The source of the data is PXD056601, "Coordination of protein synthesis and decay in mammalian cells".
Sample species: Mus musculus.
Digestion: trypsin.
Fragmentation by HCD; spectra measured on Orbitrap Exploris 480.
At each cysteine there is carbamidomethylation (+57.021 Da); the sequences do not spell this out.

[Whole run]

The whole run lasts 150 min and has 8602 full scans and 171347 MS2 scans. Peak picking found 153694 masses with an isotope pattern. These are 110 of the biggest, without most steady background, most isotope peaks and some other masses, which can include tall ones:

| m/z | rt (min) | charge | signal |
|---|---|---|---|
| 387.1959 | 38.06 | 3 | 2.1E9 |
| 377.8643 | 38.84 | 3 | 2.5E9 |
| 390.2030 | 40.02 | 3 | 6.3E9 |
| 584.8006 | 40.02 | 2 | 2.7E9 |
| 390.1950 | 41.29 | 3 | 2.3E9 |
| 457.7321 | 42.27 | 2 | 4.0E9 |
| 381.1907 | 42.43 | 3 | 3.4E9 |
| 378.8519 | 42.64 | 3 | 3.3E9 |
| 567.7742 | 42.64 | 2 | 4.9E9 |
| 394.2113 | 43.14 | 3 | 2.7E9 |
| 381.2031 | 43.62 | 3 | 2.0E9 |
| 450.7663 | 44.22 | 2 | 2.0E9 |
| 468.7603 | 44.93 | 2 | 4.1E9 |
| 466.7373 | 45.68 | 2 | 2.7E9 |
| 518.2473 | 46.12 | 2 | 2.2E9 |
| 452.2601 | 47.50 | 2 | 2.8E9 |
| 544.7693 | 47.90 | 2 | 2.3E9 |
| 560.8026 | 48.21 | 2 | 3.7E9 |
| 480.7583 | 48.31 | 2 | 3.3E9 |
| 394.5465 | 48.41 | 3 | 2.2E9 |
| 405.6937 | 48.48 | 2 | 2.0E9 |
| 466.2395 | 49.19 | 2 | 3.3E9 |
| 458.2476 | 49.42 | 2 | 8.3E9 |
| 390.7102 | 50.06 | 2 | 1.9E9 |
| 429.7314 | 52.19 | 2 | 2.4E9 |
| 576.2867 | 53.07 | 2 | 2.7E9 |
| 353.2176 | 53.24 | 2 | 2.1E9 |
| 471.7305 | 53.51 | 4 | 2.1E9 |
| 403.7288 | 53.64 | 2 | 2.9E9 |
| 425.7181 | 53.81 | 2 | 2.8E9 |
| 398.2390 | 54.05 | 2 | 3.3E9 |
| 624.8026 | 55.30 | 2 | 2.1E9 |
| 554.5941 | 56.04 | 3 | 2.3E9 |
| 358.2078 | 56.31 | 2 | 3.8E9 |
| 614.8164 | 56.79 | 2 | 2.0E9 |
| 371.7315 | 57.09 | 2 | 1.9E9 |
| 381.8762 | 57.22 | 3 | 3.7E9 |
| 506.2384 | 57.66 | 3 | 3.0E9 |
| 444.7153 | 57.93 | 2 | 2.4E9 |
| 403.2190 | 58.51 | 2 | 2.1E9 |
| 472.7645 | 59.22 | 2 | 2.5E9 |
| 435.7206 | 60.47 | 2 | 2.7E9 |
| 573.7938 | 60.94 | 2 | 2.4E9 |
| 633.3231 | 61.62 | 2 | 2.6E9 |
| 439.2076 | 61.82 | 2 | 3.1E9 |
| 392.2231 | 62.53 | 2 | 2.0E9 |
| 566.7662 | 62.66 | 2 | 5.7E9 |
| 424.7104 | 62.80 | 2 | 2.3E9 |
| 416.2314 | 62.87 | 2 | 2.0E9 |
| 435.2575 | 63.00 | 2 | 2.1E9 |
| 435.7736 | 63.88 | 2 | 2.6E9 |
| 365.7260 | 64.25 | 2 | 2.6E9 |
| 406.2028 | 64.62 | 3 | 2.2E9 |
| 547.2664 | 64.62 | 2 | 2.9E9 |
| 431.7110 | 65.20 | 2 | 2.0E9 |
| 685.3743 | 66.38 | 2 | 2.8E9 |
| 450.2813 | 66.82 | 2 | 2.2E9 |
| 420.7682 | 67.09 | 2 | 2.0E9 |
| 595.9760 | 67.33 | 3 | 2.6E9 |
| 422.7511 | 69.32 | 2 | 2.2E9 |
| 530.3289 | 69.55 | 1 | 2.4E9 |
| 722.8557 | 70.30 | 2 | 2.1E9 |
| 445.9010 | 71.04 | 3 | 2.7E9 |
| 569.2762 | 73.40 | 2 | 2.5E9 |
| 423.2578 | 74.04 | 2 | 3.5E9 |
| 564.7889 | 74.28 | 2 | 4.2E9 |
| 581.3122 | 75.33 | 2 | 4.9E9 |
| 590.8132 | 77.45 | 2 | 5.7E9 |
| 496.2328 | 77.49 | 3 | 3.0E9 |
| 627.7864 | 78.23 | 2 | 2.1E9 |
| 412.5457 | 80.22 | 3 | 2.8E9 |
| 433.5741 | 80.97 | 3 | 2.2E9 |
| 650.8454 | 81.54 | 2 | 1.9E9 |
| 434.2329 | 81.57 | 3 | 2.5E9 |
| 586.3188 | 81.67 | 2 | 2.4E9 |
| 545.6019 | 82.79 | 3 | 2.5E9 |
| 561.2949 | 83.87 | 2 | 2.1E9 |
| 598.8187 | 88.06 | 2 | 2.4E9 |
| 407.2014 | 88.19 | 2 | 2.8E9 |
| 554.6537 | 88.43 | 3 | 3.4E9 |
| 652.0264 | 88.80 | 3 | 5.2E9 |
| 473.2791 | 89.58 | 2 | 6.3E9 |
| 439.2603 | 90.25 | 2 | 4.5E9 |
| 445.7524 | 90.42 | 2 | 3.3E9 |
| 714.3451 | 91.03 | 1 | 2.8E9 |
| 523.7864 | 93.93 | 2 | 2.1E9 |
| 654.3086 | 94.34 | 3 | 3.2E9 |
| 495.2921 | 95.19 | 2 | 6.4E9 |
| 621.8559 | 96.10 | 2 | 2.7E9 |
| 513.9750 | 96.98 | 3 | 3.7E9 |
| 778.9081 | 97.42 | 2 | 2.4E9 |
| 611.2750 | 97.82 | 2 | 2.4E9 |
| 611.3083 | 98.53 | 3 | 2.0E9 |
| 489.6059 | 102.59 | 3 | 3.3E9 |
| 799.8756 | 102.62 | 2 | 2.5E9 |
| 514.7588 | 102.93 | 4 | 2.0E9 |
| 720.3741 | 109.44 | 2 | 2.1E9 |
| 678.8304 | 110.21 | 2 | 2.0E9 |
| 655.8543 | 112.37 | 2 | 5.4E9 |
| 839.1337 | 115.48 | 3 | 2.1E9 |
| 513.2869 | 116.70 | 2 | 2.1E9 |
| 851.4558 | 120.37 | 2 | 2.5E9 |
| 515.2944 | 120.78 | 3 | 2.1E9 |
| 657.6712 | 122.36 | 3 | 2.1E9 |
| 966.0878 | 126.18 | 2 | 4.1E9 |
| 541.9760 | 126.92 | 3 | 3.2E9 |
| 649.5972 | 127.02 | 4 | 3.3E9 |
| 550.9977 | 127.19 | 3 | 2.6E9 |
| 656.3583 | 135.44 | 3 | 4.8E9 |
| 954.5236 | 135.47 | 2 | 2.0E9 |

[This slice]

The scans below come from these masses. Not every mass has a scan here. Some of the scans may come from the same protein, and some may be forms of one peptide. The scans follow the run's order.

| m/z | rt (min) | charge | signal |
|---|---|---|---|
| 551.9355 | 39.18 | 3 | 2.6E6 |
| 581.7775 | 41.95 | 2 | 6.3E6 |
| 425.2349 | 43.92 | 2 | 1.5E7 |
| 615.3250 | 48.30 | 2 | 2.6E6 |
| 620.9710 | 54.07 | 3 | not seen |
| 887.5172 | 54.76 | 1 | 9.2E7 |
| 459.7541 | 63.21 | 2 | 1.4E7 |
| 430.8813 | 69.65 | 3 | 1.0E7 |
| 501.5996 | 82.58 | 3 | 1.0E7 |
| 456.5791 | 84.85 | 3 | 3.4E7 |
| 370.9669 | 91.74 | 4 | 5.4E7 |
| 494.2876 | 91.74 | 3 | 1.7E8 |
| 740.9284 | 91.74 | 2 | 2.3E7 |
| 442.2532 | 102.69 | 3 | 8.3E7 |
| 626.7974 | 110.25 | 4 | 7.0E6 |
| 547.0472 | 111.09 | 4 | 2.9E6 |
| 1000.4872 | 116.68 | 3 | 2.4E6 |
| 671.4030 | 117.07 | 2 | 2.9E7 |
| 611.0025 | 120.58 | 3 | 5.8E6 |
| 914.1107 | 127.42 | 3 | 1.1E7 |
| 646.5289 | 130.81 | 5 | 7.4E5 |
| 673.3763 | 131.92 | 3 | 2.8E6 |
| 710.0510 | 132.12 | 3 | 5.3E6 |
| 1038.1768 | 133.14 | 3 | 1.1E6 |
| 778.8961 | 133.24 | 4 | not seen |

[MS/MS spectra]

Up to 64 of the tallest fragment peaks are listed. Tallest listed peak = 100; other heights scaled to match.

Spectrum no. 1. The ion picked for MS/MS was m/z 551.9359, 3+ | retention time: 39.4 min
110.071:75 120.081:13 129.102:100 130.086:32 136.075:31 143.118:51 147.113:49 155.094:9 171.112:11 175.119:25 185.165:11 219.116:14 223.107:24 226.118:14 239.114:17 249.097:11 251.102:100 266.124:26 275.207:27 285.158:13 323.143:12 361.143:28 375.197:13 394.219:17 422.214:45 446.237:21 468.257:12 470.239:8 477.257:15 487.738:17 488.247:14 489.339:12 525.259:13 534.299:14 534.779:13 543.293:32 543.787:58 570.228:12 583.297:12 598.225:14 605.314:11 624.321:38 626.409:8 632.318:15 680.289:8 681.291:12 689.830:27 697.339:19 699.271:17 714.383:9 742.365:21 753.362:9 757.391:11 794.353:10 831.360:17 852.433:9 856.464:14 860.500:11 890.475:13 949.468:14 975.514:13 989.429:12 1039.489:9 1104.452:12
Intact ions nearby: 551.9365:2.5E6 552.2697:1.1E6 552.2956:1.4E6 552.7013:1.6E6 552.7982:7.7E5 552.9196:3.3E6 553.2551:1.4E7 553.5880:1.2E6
Peptide: GLDSNKNEVNHAAER (99%)
Source protein: Leucine-rich repeat-containing protein 1 (Lrrc1, Q80VQ1)
Annotated peaks: imm. H at 110.07; a2 at 143.12; b2 at 171.11; y1 at 175.12; y3 at 375.20; y4 at 446.24; b9-H2O++ at 470.24; y5 at 583.30; y11-H2O++ at 632.32; y6 at 697.34; y9 at 1039.49

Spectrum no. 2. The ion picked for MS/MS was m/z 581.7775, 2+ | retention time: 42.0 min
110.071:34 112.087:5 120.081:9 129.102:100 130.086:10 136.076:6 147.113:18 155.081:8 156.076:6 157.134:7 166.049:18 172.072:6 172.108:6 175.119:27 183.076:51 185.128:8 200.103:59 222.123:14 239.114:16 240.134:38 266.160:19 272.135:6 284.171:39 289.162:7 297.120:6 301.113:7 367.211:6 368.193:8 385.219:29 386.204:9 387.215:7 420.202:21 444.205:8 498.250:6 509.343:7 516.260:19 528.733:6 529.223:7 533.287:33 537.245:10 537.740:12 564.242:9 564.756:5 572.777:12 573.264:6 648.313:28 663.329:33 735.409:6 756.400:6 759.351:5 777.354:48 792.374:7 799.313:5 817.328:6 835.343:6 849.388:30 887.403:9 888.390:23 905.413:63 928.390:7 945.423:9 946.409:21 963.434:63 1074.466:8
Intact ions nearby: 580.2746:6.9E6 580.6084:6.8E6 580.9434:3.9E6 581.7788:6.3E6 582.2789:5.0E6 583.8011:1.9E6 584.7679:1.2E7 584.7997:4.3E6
Peptide: EKQEDIMNR (99%)
Source protein: Nuclear pore complex protein Nup88 (Nup88, Q8CEC0)
Annotated peaks: imm. R-NH3 at 112.09; y1 at 175.12; b2-H2O at 240.13; y2-NH3 at 272.14; y2 at 289.16; b3-H2O at 368.19; b3 at 386.20; y3 at 420.20; y7-H2O++ at 444.21; y4-NH3 at 516.26; y4 at 533.29; p-H2O++ at 572.78; p-NH3++ at 573.26; y5 at 648.31; y6-H2O at 759.35; y6 at 777.35; y7-H2O at 887.40; y7-NH3 at 888.39; y7 at 905.41

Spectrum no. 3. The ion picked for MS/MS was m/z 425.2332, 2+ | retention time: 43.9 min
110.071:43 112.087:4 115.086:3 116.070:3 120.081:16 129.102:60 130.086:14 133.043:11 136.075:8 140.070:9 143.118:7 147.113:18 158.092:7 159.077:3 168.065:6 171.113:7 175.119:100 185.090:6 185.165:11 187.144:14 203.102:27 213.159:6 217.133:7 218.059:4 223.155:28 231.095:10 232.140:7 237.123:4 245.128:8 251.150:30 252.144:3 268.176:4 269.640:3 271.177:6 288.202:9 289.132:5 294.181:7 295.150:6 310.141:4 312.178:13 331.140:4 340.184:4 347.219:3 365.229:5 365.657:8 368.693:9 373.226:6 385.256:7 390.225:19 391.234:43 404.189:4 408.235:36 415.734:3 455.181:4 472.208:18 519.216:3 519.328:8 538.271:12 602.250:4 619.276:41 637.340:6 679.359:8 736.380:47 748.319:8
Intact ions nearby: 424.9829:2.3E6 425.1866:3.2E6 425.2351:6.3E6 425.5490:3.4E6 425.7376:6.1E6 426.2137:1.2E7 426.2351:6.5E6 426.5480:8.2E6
Peptide: LGCKPFK (90%)
Source protein: Polypeptide N-acetylgalactosaminyltransferase 2 (Galnt2, Q6PB93)
Annotated peaks: imm. F at 120.08; y1-H2O at 129.10; y1-NH3 at 130.09; imm. C(cam) at 133.04; a2 at 143.12; y1 at 147.11; b2 at 171.11; y2 at 294.18; b3 at 331.14; y5++ at 340.18; y6++ at 368.69; y3 at 391.23; y4 at 519.33; y5 at 679.36; y6 at 736.38

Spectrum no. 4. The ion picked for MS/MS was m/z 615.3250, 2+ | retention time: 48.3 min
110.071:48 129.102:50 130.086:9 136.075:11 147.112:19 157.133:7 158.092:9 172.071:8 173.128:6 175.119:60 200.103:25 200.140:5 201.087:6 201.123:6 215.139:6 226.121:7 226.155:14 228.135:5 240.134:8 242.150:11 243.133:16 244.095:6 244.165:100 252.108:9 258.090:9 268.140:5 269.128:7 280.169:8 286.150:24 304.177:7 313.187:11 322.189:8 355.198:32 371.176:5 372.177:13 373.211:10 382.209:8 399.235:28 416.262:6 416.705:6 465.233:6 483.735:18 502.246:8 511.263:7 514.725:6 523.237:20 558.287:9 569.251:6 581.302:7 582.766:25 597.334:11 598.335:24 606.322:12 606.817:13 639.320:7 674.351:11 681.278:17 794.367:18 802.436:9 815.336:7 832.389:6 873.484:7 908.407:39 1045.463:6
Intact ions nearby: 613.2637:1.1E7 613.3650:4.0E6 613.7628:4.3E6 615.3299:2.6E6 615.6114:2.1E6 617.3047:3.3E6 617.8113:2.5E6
Peptide: QDLAKEEIQR (99%)
Source protein: Nuclear pore complex protein Nup88 (Nup88, Q8CEC0)
Annotated peaks: y1-NH3 at 158.09; y1 at 175.12; b2 at 244.10; y2-NH3 at 286.15; y3-NH3 at 399.24; y3 at 416.26; p-H2O++ at 606.32; p-NH3++ at 606.82; y5 at 674.35; y6 at 802.44; y7 at 873.48

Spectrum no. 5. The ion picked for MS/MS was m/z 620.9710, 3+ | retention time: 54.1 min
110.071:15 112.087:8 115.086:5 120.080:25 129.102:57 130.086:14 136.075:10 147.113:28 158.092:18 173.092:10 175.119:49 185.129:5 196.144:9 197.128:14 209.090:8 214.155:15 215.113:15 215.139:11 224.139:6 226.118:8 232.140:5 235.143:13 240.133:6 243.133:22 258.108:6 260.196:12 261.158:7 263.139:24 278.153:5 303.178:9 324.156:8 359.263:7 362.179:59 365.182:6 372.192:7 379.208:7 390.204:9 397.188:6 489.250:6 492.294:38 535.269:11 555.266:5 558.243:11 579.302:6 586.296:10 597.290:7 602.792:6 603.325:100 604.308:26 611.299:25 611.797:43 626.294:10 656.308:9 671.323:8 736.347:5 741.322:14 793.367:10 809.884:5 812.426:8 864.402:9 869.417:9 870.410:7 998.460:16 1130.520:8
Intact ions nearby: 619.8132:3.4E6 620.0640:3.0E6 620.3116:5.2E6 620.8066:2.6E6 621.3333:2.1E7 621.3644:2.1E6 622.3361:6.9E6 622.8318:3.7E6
Peptide: NKFNQVESDKLHMDR (85%); alternatively something else (15%)
Source protein: Polypeptide N-acetylgalactosaminyltransferase 2 (Galnt2, Q6PB93)
Annotated peaks: imm. H at 110.07; imm. R-NH3 at 112.09; imm. F at 120.08; y1-NH3 at 158.09; y1 at 175.12; b2-NH3 at 226.12; y4 at 558.24; y5 at 671.32; y12++ at 736.35; y13++ at 809.88; y9 at 1130.52
Probably mixed in: QLEKDFNSMK (2+), giving y1 at 147.11; y2 at 278.15; y3 at 365.18; y5 at 626.29; y6 at 741.32; y7 at 869.42; y8 at 998.46

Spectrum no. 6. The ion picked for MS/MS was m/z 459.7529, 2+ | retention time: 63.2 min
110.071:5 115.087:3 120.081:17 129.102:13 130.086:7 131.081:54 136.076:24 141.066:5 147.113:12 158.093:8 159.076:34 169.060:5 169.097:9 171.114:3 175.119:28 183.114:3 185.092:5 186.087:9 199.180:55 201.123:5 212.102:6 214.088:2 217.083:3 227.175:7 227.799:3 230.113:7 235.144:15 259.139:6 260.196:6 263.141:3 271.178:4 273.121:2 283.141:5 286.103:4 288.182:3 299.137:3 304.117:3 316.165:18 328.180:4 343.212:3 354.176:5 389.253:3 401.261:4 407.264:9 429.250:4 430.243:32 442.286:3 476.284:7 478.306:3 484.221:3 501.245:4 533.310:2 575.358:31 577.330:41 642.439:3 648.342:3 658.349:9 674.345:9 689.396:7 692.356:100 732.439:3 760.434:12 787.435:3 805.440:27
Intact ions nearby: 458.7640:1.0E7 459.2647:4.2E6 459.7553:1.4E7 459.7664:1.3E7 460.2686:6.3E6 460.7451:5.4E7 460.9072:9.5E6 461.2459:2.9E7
Peptide: SAANPAFLK (90%)
Source protein: Nuclear pore complex protein Nup88 (Nup88, Q8CEC0)
Annotated peaks: imm. F at 120.08; y1-H2O at 129.10; y1-NH3 at 130.09; a2 at 131.08; b2-H2O at 141.07; y1 at 147.11; b2 at 159.08; b3-H2O at 212.10; b3 at 230.11; y2 at 260.20; int. ANP at 283.14; y5++ at 288.18; int. PAF at 316.17; int. AANP at 354.18; y3 at 407.26; int. PAFL at 429.25; y4 at 478.31; y5 at 575.36; y6 at 689.40; y7 at 760.43
Probably mixed in: IIDTSLTR (2+), giving y1 at 175.12; b2 at 227.18; y3 at 389.25; y4 at 476.28; y5 at 577.33; y6 at 692.36; y7 at 805.44

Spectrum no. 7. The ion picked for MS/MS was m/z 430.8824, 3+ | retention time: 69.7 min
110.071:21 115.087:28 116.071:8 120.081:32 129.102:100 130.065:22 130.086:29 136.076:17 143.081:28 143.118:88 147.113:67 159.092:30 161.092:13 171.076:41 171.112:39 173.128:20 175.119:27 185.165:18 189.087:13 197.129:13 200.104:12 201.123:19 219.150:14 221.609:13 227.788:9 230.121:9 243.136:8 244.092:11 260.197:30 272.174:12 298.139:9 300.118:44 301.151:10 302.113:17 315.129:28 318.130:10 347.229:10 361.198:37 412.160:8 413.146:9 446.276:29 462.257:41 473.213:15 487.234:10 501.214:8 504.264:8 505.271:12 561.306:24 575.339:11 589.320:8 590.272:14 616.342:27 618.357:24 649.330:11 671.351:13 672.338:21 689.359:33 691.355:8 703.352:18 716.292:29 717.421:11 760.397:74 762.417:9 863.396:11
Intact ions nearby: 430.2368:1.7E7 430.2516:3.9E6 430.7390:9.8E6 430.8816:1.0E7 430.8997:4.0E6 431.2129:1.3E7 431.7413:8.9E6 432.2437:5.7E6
Peptide: KGDWNDIDSIK (99%)
Source protein: Polypeptide N-acetylgalactosaminyltransferase 2 (Galnt2, Q6PB93)
Annotated peaks: y1-H2O at 129.10; y1-NH3 at 130.09; y1 at 147.11; imm. W at 159.09; y2 at 260.20; b3 at 301.15; y3 at 347.23; y4 at 462.26; b4 at 487.23; y5 at 575.34

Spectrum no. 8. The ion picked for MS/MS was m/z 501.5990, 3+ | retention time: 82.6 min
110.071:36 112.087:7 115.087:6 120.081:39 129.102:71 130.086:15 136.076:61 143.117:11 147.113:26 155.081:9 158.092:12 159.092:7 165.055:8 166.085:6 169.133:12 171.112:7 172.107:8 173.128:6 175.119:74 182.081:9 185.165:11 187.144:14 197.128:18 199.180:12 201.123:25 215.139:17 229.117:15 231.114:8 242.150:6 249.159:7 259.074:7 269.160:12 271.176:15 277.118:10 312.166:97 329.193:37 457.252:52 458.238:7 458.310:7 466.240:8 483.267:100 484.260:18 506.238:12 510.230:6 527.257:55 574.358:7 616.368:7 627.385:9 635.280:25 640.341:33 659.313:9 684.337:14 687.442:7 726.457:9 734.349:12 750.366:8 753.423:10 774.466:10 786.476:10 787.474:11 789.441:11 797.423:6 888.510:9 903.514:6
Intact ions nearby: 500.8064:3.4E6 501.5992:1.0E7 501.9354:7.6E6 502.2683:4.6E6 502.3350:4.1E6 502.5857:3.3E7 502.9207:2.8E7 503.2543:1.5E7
Peptide: no peptide assigned

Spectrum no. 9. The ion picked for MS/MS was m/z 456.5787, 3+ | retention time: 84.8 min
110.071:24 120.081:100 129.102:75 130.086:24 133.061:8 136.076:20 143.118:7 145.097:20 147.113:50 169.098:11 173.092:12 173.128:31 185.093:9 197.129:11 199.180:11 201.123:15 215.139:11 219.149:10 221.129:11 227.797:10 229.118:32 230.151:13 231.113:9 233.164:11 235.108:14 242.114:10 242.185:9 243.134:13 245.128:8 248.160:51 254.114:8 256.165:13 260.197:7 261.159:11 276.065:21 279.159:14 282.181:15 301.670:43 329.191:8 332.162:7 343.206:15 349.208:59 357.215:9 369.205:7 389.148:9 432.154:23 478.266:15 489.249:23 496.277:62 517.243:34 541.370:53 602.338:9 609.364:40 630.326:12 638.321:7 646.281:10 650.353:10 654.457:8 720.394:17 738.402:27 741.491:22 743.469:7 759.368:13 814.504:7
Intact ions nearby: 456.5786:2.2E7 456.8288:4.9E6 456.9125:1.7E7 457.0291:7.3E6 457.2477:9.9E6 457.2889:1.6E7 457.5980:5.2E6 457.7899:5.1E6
Peptide: LKDCIELFTTK (99%)
Source protein: Ubiquitin carboxyl-terminal hydrolase 15 (Usp15, Q8R5H1)
Annotated peaks: imm. F at 120.08; y1-H2O at 129.10; y1-NH3 at 130.09; y1 at 147.11; int. IE-CO at 215.14; y2-H2O at 230.15; int. LF-CO at 233.16; b2 at 242.19; int. IE at 243.13; y2 at 248.16; int. LF at 261.16; int. DC at 276.07; y3 at 349.21; b3 at 357.22; int. DCI at 389.15; y4-H2O at 478.27; a4 at 489.25; y4 at 496.28; b4 at 517.24; y5 at 609.36; b5 at 630.33; y6-H2O at 720.39; y6 at 738.40; b6 at 759.37

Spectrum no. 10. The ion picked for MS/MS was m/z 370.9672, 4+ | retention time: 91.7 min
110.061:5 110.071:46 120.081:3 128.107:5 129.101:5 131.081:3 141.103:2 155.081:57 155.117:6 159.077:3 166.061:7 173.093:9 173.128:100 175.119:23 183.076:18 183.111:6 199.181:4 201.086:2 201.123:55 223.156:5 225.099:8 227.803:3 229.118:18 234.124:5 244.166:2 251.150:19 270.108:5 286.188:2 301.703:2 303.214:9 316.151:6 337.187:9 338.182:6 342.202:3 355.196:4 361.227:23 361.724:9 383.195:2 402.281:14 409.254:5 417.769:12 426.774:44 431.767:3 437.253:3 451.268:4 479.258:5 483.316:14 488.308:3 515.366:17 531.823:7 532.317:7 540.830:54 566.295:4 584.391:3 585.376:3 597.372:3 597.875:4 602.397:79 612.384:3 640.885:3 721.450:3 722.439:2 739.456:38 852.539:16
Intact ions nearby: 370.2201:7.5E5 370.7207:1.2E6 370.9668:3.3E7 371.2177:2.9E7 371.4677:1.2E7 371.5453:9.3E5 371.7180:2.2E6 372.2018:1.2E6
Peptide: EASIDILHSIVKR (99%)
Source protein: 26S proteasome non-ATPase regulatory subunit 11 (Psmd11, Q8BG32)
Annotated peaks: imm. H at 110.07; int. AS-CO at 131.08; int. AS at 159.08; a2 at 173.09; int. SI-CO at 173.13; y1 at 175.12; b2-H2O at 183.08; int. SI-H2O at 183.11; b2 at 201.09; int. SI at 201.12; int. LH-CO at 223.16; int. HS at 225.10; int. ID at 229.12; int. LH at 251.15; b3-H2O at 270.11; y2-NH3 at 286.19; y5++ at 301.70; y2 at 303.21; int. SID at 316.15; int. LHS at 338.18; int. IDI at 342.20; y6-H2O++ at 361.23; b4-H2O at 383.20; y3 at 402.28; y7-H2O++ at 417.77; y7++ at 426.77; int. HSIV at 437.25; y12+++ at 451.27; int. DILH at 479.26; y8++ at 483.32; y4 at 515.37; y9-H2O++ at 531.82; y9-NH3++ at 532.32; y9++ at 540.83; y5-H2O at 584.39; y5-NH3 at 585.38; y10++ at 597.37; y10++ isotope at 597.88; y5 at 602.40; y11++ at 640.89; y6-H2O at 721.45; y6 at 739.46; y7 at 852.54

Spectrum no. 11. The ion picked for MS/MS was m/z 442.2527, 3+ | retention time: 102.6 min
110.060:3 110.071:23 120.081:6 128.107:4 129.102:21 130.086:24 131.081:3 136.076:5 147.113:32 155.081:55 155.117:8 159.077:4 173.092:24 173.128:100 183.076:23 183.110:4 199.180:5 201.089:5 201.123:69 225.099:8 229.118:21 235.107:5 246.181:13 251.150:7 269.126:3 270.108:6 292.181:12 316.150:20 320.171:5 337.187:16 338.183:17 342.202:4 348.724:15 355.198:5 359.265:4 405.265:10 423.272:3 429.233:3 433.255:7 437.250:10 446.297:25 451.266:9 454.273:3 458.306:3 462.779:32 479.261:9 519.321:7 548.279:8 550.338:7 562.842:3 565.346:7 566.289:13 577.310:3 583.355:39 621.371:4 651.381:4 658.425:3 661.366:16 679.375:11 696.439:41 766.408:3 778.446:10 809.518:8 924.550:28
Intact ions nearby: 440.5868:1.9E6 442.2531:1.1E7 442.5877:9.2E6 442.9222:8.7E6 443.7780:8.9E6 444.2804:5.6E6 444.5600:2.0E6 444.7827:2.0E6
Compared with scan 10, the neutral mass is about 156.10 Da lighter. The peaks in common include that scan's b2. Moved by the same mass: that scan's y2 to 147.11 (y1 here), y3 to 246.18 (y2 here), y4 to 359.27 (y3 here), y5 to 446.30 (y4 here), y6 to 583.36 (y5 here).
Peptide: EASIDILHSIVK (99%)
Source protein: 26S proteasome non-ATPase regulatory subunit 11 (Psmd11, Q8BG32)
Annotated peaks: imm. H at 110.07; y1-H2O at 129.10; y1-NH3 at 130.09; int. AS-CO at 131.08; y1 at 147.11; int. AS at 159.08; a2 at 173.09; int. SI-CO at 173.13; b2-H2O at 183.08; b2 at 201.09; int. SI at 201.12; int. HS at 225.10; int. ID at 229.12; y2 at 246.18; int. LH at 251.15; b3-H2O at 270.11; y5++ at 292.18; int. SID at 316.15; int. LHS-H2O at 320.17; int. LHS at 338.18; int. IDI at 342.20; y6++ at 348.72; y3 at 359.27; y7++ at 405.27; int. SIDI at 429.23; int. HSIV at 437.25; y4 at 446.30; int. ILHS at 451.27; y8++ at 462.78; int. DILH at 479.26; y9++ at 519.32; y10++ at 562.84; y5-H2O at 565.35; y5 at 583.36; y6 at 696.44; y7 at 809.52; y8 at 924.55

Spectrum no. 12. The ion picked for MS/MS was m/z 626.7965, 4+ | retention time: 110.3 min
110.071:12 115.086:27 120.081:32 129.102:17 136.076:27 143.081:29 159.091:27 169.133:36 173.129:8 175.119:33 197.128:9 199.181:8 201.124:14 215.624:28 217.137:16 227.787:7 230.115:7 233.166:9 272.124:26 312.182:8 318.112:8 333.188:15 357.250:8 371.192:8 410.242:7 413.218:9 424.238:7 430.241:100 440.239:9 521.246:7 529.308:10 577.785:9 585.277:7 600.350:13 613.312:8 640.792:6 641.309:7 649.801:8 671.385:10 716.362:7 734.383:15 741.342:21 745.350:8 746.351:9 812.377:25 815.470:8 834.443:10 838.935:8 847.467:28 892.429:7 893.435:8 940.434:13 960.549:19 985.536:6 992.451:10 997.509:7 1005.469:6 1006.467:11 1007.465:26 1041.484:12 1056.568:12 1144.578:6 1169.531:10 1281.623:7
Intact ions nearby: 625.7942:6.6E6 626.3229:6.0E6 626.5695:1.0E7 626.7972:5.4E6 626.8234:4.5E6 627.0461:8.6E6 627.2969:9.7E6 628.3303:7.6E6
Peptide: AAEVWMDEYKHFYYAAVPSAR (99%)
Source protein: Polypeptide N-acetylgalactosaminyltransferase 2 (Galnt2, Q6PB93)
Annotated peaks: imm. H at 110.07; a2 at 115.09; imm. F at 120.08; imm. Y at 136.08; b2 at 143.08; imm. W at 159.09; int. VP-CO at 169.13; y1 at 175.12; int. VP at 197.13; y4++ at 215.62; b3 at 272.12; y3 at 333.19; b4 at 371.19; y4-NH3 at 413.22; y4 at 430.24; y5 at 529.31; y6 at 600.35; y7 at 671.39; y8 at 834.44; y9 at 997.51; y10 at 1144.58
Probably mixed in: IPLDHGTLLIMEGATQADWQHR (4+), giving y3 at 440.24; b7 at 734.38; y5 at 741.34; y6 at 812.38; b8 at 847.47; y7 at 940.43; b9 at 960.55; y8 at 1041.48

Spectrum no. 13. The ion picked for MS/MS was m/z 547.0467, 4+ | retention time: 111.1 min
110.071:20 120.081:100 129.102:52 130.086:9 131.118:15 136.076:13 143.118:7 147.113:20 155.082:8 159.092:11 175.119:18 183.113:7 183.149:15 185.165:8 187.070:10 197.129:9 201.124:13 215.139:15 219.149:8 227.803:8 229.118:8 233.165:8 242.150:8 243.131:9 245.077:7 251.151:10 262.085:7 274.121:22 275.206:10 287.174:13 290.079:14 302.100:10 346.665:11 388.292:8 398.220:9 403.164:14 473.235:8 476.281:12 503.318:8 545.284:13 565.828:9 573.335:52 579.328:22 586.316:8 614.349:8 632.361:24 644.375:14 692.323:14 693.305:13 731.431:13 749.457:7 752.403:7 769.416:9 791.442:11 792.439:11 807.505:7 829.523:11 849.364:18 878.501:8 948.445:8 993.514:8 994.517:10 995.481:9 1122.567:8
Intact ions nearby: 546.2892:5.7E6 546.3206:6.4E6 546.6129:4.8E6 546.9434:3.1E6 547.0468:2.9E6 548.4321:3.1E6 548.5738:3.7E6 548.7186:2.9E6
Peptide: KTENLQEVDGEIEALLQKK (90%)
Source protein: Nuclear valosin-containing protein-like (Nvl, Q9DBY8)
Annotated peaks: y1-H2O at 129.10; y1-NH3 at 130.09; y1 at 147.11; y2 at 275.21; b4 at 473.24; b5 at 586.32; y14-H2O++ at 791.44; y7 at 829.52

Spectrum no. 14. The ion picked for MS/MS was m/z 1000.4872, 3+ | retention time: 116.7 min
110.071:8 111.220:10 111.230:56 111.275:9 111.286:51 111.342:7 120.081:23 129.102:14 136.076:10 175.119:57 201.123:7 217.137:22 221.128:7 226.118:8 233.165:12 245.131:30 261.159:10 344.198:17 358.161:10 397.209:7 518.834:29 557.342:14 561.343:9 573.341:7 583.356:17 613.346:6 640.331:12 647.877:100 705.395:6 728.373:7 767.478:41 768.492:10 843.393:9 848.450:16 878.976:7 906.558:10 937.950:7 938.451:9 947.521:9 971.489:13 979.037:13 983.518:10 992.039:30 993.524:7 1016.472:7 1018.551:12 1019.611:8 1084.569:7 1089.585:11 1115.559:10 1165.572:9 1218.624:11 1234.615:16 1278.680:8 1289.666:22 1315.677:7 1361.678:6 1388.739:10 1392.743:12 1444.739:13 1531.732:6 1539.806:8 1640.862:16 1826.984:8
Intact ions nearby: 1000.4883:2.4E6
Peptide: LFTFQFNNLGNNDINYIKDDTSHIR (90%)
Source protein: Ubiquitin carboxyl-terminal hydrolase 15 (Usp15, Q8R5H1)
Annotated peaks: imm. H at 110.07; imm. F at 120.08; imm. Y at 136.08; y1 at 175.12; a2 at 233.17; b2 at 261.16; b3-H2O at 344.20; y5 at 613.35; y6 at 728.37; y7 at 843.39; y16++ at 937.95; y16++ isotope at 938.45; y8 at 971.49; y9 at 1084.57; b10-NH3 at 1165.57; y11 at 1361.68
Probably mixed in: MLVTFDEELRPLPVSVR (2+), giving b2 at 245.13; y5 at 557.34; y7 at 767.48; b10 at 1234.62; b12 at 1444.74; b14 at 1640.86

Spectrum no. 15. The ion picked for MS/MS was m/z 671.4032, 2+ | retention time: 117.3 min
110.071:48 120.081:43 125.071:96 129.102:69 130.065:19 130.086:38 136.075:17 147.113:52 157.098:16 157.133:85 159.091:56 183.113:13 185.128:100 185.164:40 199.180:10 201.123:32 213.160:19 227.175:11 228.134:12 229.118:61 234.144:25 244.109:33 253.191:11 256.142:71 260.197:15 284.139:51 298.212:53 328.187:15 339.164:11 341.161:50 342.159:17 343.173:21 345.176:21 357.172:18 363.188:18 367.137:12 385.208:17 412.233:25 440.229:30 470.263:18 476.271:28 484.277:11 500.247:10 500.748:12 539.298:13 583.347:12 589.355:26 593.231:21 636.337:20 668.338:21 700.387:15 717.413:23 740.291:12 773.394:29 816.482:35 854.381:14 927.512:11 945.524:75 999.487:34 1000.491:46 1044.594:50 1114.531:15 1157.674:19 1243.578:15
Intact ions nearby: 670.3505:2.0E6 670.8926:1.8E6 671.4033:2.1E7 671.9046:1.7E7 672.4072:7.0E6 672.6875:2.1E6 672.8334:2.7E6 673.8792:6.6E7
Peptide: ALLVEVQLLESK (99%)
Source protein: 26S proteasome non-ATPase regulatory subunit 11 (Psmd11, Q8BG32)
Annotated peaks: y1-H2O at 129.10; y1-NH3 at 130.09; y1 at 147.11; a2 at 157.13; b2 at 185.13; y2 at 234.14; b3 at 298.21; int. VEV at 328.19; y3-H2O at 345.18; y3 at 363.19; int. EVQL at 470.26; y4 at 476.27; int. QLLE at 484.28; y5 at 589.36; y6-NH3 at 700.39; y6 at 717.41; y7 at 816.48; y8-H2O at 927.51; y8 at 945.52; y9 at 1044.59; y10 at 1157.67

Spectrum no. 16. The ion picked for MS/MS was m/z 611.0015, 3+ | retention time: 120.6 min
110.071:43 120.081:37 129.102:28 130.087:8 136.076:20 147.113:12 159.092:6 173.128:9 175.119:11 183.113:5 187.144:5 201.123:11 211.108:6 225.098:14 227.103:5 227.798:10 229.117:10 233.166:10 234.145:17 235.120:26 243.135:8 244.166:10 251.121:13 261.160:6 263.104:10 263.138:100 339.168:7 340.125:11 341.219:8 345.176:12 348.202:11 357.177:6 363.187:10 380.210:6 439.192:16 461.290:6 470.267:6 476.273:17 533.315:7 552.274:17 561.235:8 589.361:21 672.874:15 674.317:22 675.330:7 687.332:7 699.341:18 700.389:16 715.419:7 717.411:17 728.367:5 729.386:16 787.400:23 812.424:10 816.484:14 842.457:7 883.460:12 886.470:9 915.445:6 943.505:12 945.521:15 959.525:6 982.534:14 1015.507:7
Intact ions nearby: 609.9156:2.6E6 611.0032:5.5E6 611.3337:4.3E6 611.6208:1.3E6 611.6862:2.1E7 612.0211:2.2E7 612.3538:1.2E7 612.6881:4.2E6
Compared with scan 15, this peptide measures about 489.19 Da heavier. The peaks in common include scan 15's y1, y2, y3, y4, y5, y6, y7 and y8. Moved by the same mass: scan 15's b2 to 674.32 (b6 here), b3 to 787.40 (b7 here).
Peptide: MDDKALLVEVQLLESK (99%)
Source protein: 26S proteasome non-ATPase regulatory subunit 11 (Psmd11, Q8BG32)
Annotated peaks: y1-H2O at 129.10; y1-NH3 at 130.09; y1 at 147.11; y2 at 234.15; int. EVQ-H2O at 339.17; int. VQL at 341.22; y3-H2O at 345.18; int. EVQ at 357.18; y3 at 363.19; y4 at 476.27; b5 at 561.24; y5 at 589.36; b6 at 674.32; y6-NH3 at 700.39; y6 at 717.41; b7 at 787.40; y7 at 816.48; b8 at 886.47; y8 at 945.52; b9 at 1015.51

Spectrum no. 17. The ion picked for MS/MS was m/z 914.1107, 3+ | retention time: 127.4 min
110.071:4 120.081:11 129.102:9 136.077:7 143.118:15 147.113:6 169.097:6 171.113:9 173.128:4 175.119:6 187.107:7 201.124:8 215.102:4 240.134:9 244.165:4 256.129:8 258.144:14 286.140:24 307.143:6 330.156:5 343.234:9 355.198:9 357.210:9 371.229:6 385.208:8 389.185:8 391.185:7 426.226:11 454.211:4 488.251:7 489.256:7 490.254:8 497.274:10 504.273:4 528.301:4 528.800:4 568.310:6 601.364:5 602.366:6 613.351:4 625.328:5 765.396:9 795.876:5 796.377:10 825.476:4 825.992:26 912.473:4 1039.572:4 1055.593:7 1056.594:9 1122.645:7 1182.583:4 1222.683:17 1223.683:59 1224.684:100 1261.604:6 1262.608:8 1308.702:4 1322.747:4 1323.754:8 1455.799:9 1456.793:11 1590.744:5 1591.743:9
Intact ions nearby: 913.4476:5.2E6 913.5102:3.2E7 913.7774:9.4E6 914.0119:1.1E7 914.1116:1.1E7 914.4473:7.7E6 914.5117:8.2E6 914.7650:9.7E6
Peptide: none found

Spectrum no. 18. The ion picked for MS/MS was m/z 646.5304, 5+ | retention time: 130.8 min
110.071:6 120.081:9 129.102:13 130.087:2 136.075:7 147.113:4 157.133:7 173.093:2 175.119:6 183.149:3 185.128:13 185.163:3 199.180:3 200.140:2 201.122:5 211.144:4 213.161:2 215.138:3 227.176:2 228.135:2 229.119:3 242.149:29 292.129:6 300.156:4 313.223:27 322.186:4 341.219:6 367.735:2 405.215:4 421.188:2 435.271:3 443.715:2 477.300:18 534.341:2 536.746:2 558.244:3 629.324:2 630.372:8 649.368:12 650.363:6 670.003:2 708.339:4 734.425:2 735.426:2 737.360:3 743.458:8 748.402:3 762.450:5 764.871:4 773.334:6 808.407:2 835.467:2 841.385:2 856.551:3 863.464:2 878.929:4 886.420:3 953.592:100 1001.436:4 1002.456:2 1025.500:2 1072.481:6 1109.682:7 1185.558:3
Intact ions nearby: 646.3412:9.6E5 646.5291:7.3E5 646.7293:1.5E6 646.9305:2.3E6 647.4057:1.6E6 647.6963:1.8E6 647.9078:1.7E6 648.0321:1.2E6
Peptide: ALHLVDIQEAMATAHVTEILADIQSHMDR (99%)
Source protein: Tripartite motif-containing protein 44 (Trim44, Q9QXA7)
Annotated peaks: imm. H at 110.07; a2 at 157.13; y1 at 175.12; b2 at 185.13; int. LAD at 300.16; b3 at 322.19; y3 at 421.19; b4 at 435.27; y7++ at 443.72; b5 at 534.34; y9++ at 536.75; y4 at 558.24; b6 at 649.37; y18+++ at 670.00; y20+++ at 737.36; b7 at 762.45; y13++ at 764.87; y6 at 773.33; y7 at 886.42; y8 at 1001.44; y9 at 1072.48; y10 at 1185.56
Probably mixed in: LAGVPLIGWVLR (2+), giving b3 at 242.15; b4 at 341.22; y5 at 630.37; y6 at 743.46; y8 at 953.59; y10 at 1109.68

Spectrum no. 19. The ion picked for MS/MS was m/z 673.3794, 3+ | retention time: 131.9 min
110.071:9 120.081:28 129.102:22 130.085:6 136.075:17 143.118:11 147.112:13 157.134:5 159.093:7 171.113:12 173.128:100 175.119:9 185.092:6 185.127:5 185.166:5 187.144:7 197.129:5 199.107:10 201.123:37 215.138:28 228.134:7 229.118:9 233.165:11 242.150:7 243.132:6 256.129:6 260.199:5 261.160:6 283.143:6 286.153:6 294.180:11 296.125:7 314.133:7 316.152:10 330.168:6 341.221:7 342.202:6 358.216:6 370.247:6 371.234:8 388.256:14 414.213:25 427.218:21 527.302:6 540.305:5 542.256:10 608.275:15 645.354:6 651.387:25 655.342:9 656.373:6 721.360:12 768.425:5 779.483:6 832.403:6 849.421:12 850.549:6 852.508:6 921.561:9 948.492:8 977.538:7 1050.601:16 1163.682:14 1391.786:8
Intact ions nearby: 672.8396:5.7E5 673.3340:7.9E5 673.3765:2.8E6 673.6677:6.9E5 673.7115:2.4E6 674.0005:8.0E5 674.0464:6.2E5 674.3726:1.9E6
Peptide: SLDPTLDILEAAKPFLFK (99%)
Source protein: Uncharacterized aarF domain-containing protein kinase 2 (Adck2, Q6NSR3)
Annotated peaks: imm. F at 120.08; y1-H2O at 129.10; y1-NH3 at 130.09; y1 at 147.11; a2 at 173.13; b2 at 201.12; y2 at 294.18; int. DPT-H2O at 296.13; int. DPT at 314.13; b3 at 316.15; int. TLD at 330.17; int. LDI at 342.20; int. LDPT at 427.22; int. PTLDI at 540.31; y5 at 651.39; y6 at 779.48; y8 at 921.56; y9 at 1050.60; y10 at 1163.68; y12 at 1391.79

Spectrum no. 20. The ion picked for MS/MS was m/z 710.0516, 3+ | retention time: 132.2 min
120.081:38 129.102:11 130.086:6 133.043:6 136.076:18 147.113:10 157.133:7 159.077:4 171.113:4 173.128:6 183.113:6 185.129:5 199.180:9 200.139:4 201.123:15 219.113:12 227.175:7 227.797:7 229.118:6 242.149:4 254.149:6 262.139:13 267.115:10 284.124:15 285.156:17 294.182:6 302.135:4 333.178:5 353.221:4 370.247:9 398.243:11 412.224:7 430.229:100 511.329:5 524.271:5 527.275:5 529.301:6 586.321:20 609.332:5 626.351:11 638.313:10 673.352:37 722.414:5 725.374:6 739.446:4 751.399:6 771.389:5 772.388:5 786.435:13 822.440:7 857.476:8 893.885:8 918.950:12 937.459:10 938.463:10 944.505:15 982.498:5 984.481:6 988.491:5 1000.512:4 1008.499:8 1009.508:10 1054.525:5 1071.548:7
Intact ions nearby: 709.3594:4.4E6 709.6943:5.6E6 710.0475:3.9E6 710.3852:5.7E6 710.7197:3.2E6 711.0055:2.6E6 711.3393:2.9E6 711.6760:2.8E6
Peptide: IGNILDLCTALSALSGVPADK (99%)
Source protein: Ubiquitin carboxyl-terminal hydrolase 15 (Usp15, Q8R5H1)
Annotated peaks: y1-H2O at 129.10; y1-NH3 at 130.09; imm. C(cam) at 133.04; y1 at 147.11; int. AL-CO at 157.13; int. SA at 159.08; b2 at 171.11; int. LS-CO at 173.13; int. LS-H2O at 183.11; int. AL at 185.13; int. IL-CO at 199.18; int. LS at 201.12; int. IL at 227.18; int. LD at 229.12; int. GVP at 254.15; y2 at 262.14; int. PAD at 284.12; b3 at 285.16; y3 at 333.18; a4 at 370.25; b4 at 398.24; y4-H2O at 412.22; y4 at 430.23; b5 at 511.33; y5 at 529.30; y6 at 586.32; b6-NH3 at 609.33; b6 at 626.35; y7 at 673.35; b7-NH3 at 722.41; y8 at 786.44; y9 at 857.48; y10 at 944.51; b9-H2O at 982.50; b9 at 1000.51; b10-NH3 at 1054.53; b10 at 1071.55

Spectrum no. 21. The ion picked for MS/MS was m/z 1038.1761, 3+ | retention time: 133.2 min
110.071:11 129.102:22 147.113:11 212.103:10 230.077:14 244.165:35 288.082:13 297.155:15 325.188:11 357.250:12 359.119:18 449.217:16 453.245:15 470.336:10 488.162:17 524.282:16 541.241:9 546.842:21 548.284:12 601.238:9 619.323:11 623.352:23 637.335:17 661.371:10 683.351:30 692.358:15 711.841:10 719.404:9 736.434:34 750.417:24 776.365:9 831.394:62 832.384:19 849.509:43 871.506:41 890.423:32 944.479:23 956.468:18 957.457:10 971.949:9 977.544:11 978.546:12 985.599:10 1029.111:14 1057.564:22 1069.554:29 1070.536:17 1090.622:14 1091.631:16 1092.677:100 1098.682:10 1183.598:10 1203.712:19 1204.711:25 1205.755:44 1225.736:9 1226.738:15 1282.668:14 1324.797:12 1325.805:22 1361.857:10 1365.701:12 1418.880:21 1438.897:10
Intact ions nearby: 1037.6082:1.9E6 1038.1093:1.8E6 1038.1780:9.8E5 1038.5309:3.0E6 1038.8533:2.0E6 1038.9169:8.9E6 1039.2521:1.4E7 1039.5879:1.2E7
Peptide: DGDAQSLKEHLIDELDYILLPTEGWNK (90%)
Source protein: Ubiquitin carboxyl-terminal hydrolase 15 (Usp15, Q8R5H1)
Annotated peaks: imm. H at 110.07; y1-H2O at 129.10; y1 at 147.11; b3 at 288.08; b4 at 359.12; b10++ at 541.24; b13++ at 711.84; b14++ at 776.37; y7 at 831.39; b16++ at 890.42; y8 at 944.48; b17++ at 971.95; y9 at 1057.56
Probably mixed in: NDEELNKLLGGVTIAQGGVLPNIQAVLLPK (3+), giving b2 at 230.08; y2 at 244.17; y3 at 357.25; y4 at 470.34; b4 at 488.16; b8 at 956.47; b9 at 1069.55; y10 at 1092.68; b11 at 1183.60; y11 at 1205.76; b12 at 1282.67

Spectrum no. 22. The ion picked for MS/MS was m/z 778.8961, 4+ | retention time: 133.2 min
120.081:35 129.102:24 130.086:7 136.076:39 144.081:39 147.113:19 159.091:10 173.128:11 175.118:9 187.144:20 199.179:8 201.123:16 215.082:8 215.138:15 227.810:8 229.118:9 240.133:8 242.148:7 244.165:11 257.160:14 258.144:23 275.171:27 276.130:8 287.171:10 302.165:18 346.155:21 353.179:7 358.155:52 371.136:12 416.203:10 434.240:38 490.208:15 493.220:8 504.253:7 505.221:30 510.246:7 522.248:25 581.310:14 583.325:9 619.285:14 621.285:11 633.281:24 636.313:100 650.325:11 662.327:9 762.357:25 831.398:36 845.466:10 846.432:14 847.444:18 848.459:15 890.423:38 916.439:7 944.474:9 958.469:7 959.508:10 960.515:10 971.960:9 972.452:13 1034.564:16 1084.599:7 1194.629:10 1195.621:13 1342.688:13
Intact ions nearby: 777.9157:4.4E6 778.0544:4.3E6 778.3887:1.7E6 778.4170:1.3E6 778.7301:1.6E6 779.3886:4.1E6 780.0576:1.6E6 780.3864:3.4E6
The same neutral mass as scan 21, at another charge and at about the same time. Recurring here: scan 21's b16++, b17++, y1, y7 and y8.
Peptide: DGDAQSLKEHLIDELDYILLPTEGWNK (60%); alternatively something else (40%)
Source protein: Ubiquitin carboxyl-terminal hydrolase 15 (Usp15, Q8R5H1), if the peptide is right
Annotated peaks: y1-H2O at 129.10; y1-NH3 at 130.09; imm. Y at 136.08; y1 at 147.11; imm. W at 159.09; y7++ at 416.20; y4 at 504.25; y7 at 831.40; b16++ at 890.42; y8 at 944.47; b17++ at 971.96

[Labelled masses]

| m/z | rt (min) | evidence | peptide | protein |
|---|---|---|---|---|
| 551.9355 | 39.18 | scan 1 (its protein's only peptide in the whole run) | GLDSNKNEVNHAAER | Lrrc1 (rests on one peptide) |
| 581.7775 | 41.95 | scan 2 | EKQEDIMNR | Nup88 |
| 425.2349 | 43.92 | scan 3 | LGCKPFK | Galnt2 |
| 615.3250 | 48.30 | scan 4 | QDLAKEEIQR | Nup88 |
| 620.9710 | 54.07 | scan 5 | NKFNQVESDKLHMDR | Galnt2 |
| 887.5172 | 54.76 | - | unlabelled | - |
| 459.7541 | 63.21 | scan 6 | SAANPAFLK | Nup88 |
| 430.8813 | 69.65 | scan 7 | KGDWNDIDSIK | Galnt2 |
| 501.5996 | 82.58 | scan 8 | unlabelled | - |
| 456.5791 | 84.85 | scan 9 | LKDCIELFTTK | Usp15 |
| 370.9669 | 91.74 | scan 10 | EASIDILHSIVKR | Psmd11 |
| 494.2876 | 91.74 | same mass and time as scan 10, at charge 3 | EASIDILHSIVKR | Psmd11 |
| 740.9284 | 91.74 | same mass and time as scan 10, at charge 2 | EASIDILHSIVKR | Psmd11 |
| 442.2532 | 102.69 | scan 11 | EASIDILHSIVK | Psmd11 |
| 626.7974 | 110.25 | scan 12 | AAEVWMDEYKHFYYAAVPSAR | Galnt2 |
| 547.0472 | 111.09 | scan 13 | KTENLQEVDGEIEALLQKK | Nvl |
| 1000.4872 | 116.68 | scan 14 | LFTFQFNNLGNNDINYIKDDTSHIR | Usp15 |
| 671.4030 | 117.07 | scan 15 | ALLVEVQLLESK | Psmd11 |
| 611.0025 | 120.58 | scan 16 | MDDKALLVEVQLLESK | Psmd11 |
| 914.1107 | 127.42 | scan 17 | unlabelled | - |
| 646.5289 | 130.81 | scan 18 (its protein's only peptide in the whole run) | ALHLVDIQEAMATAHVTEILADIQSHMDR | Trim44 (rests on one peptide) |
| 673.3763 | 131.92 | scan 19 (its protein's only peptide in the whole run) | SLDPTLDILEAAKPFLFK | Adck2 (rests on one peptide) |
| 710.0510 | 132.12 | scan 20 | IGNILDLCTALSALSGVPADK | Usp15 |
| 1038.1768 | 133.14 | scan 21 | DGDAQSLKEHLIDELDYILLPTEGWNK | Usp15 |
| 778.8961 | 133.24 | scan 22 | DGDAQSLKEHLIDELDYILLPTEGWNK (uncertain) | Usp15, if the peptide is right |

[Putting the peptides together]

- Scans 2, 4 and 6: 3 peptides of Nuclear pore complex protein Nup88 (Nup88, Q8CEC0). These scans cover residues 541-549, 586-595 and 643-651 of its 753 residues.
- Scans 3, 5, 7 and 12: 4 peptides of Polypeptide N-acetylgalactosaminyltransferase 2 (Galnt2, Q6PB93). These scans cover residues 41-51, 101-115, 383-403 and 420-426 of its 570 residues.
- Scans 9, 14, 20 and 21: 4 peptides of Ubiquitin carboxyl-terminal hydrolase 15 (Usp15, Q8R5H1). These scans cover residues 73-99, 499-519, 711-735 and 788-798 of its 981 residues. Scan 22 may belong here too.
- Scans 10, 11, 15 and 16: 4 peptides of 26S proteasome non-ATPase regulatory subunit 11 (Psmd11, Q8BG32). These scans cover residues 21-33 and 160-175 of its 422 residues.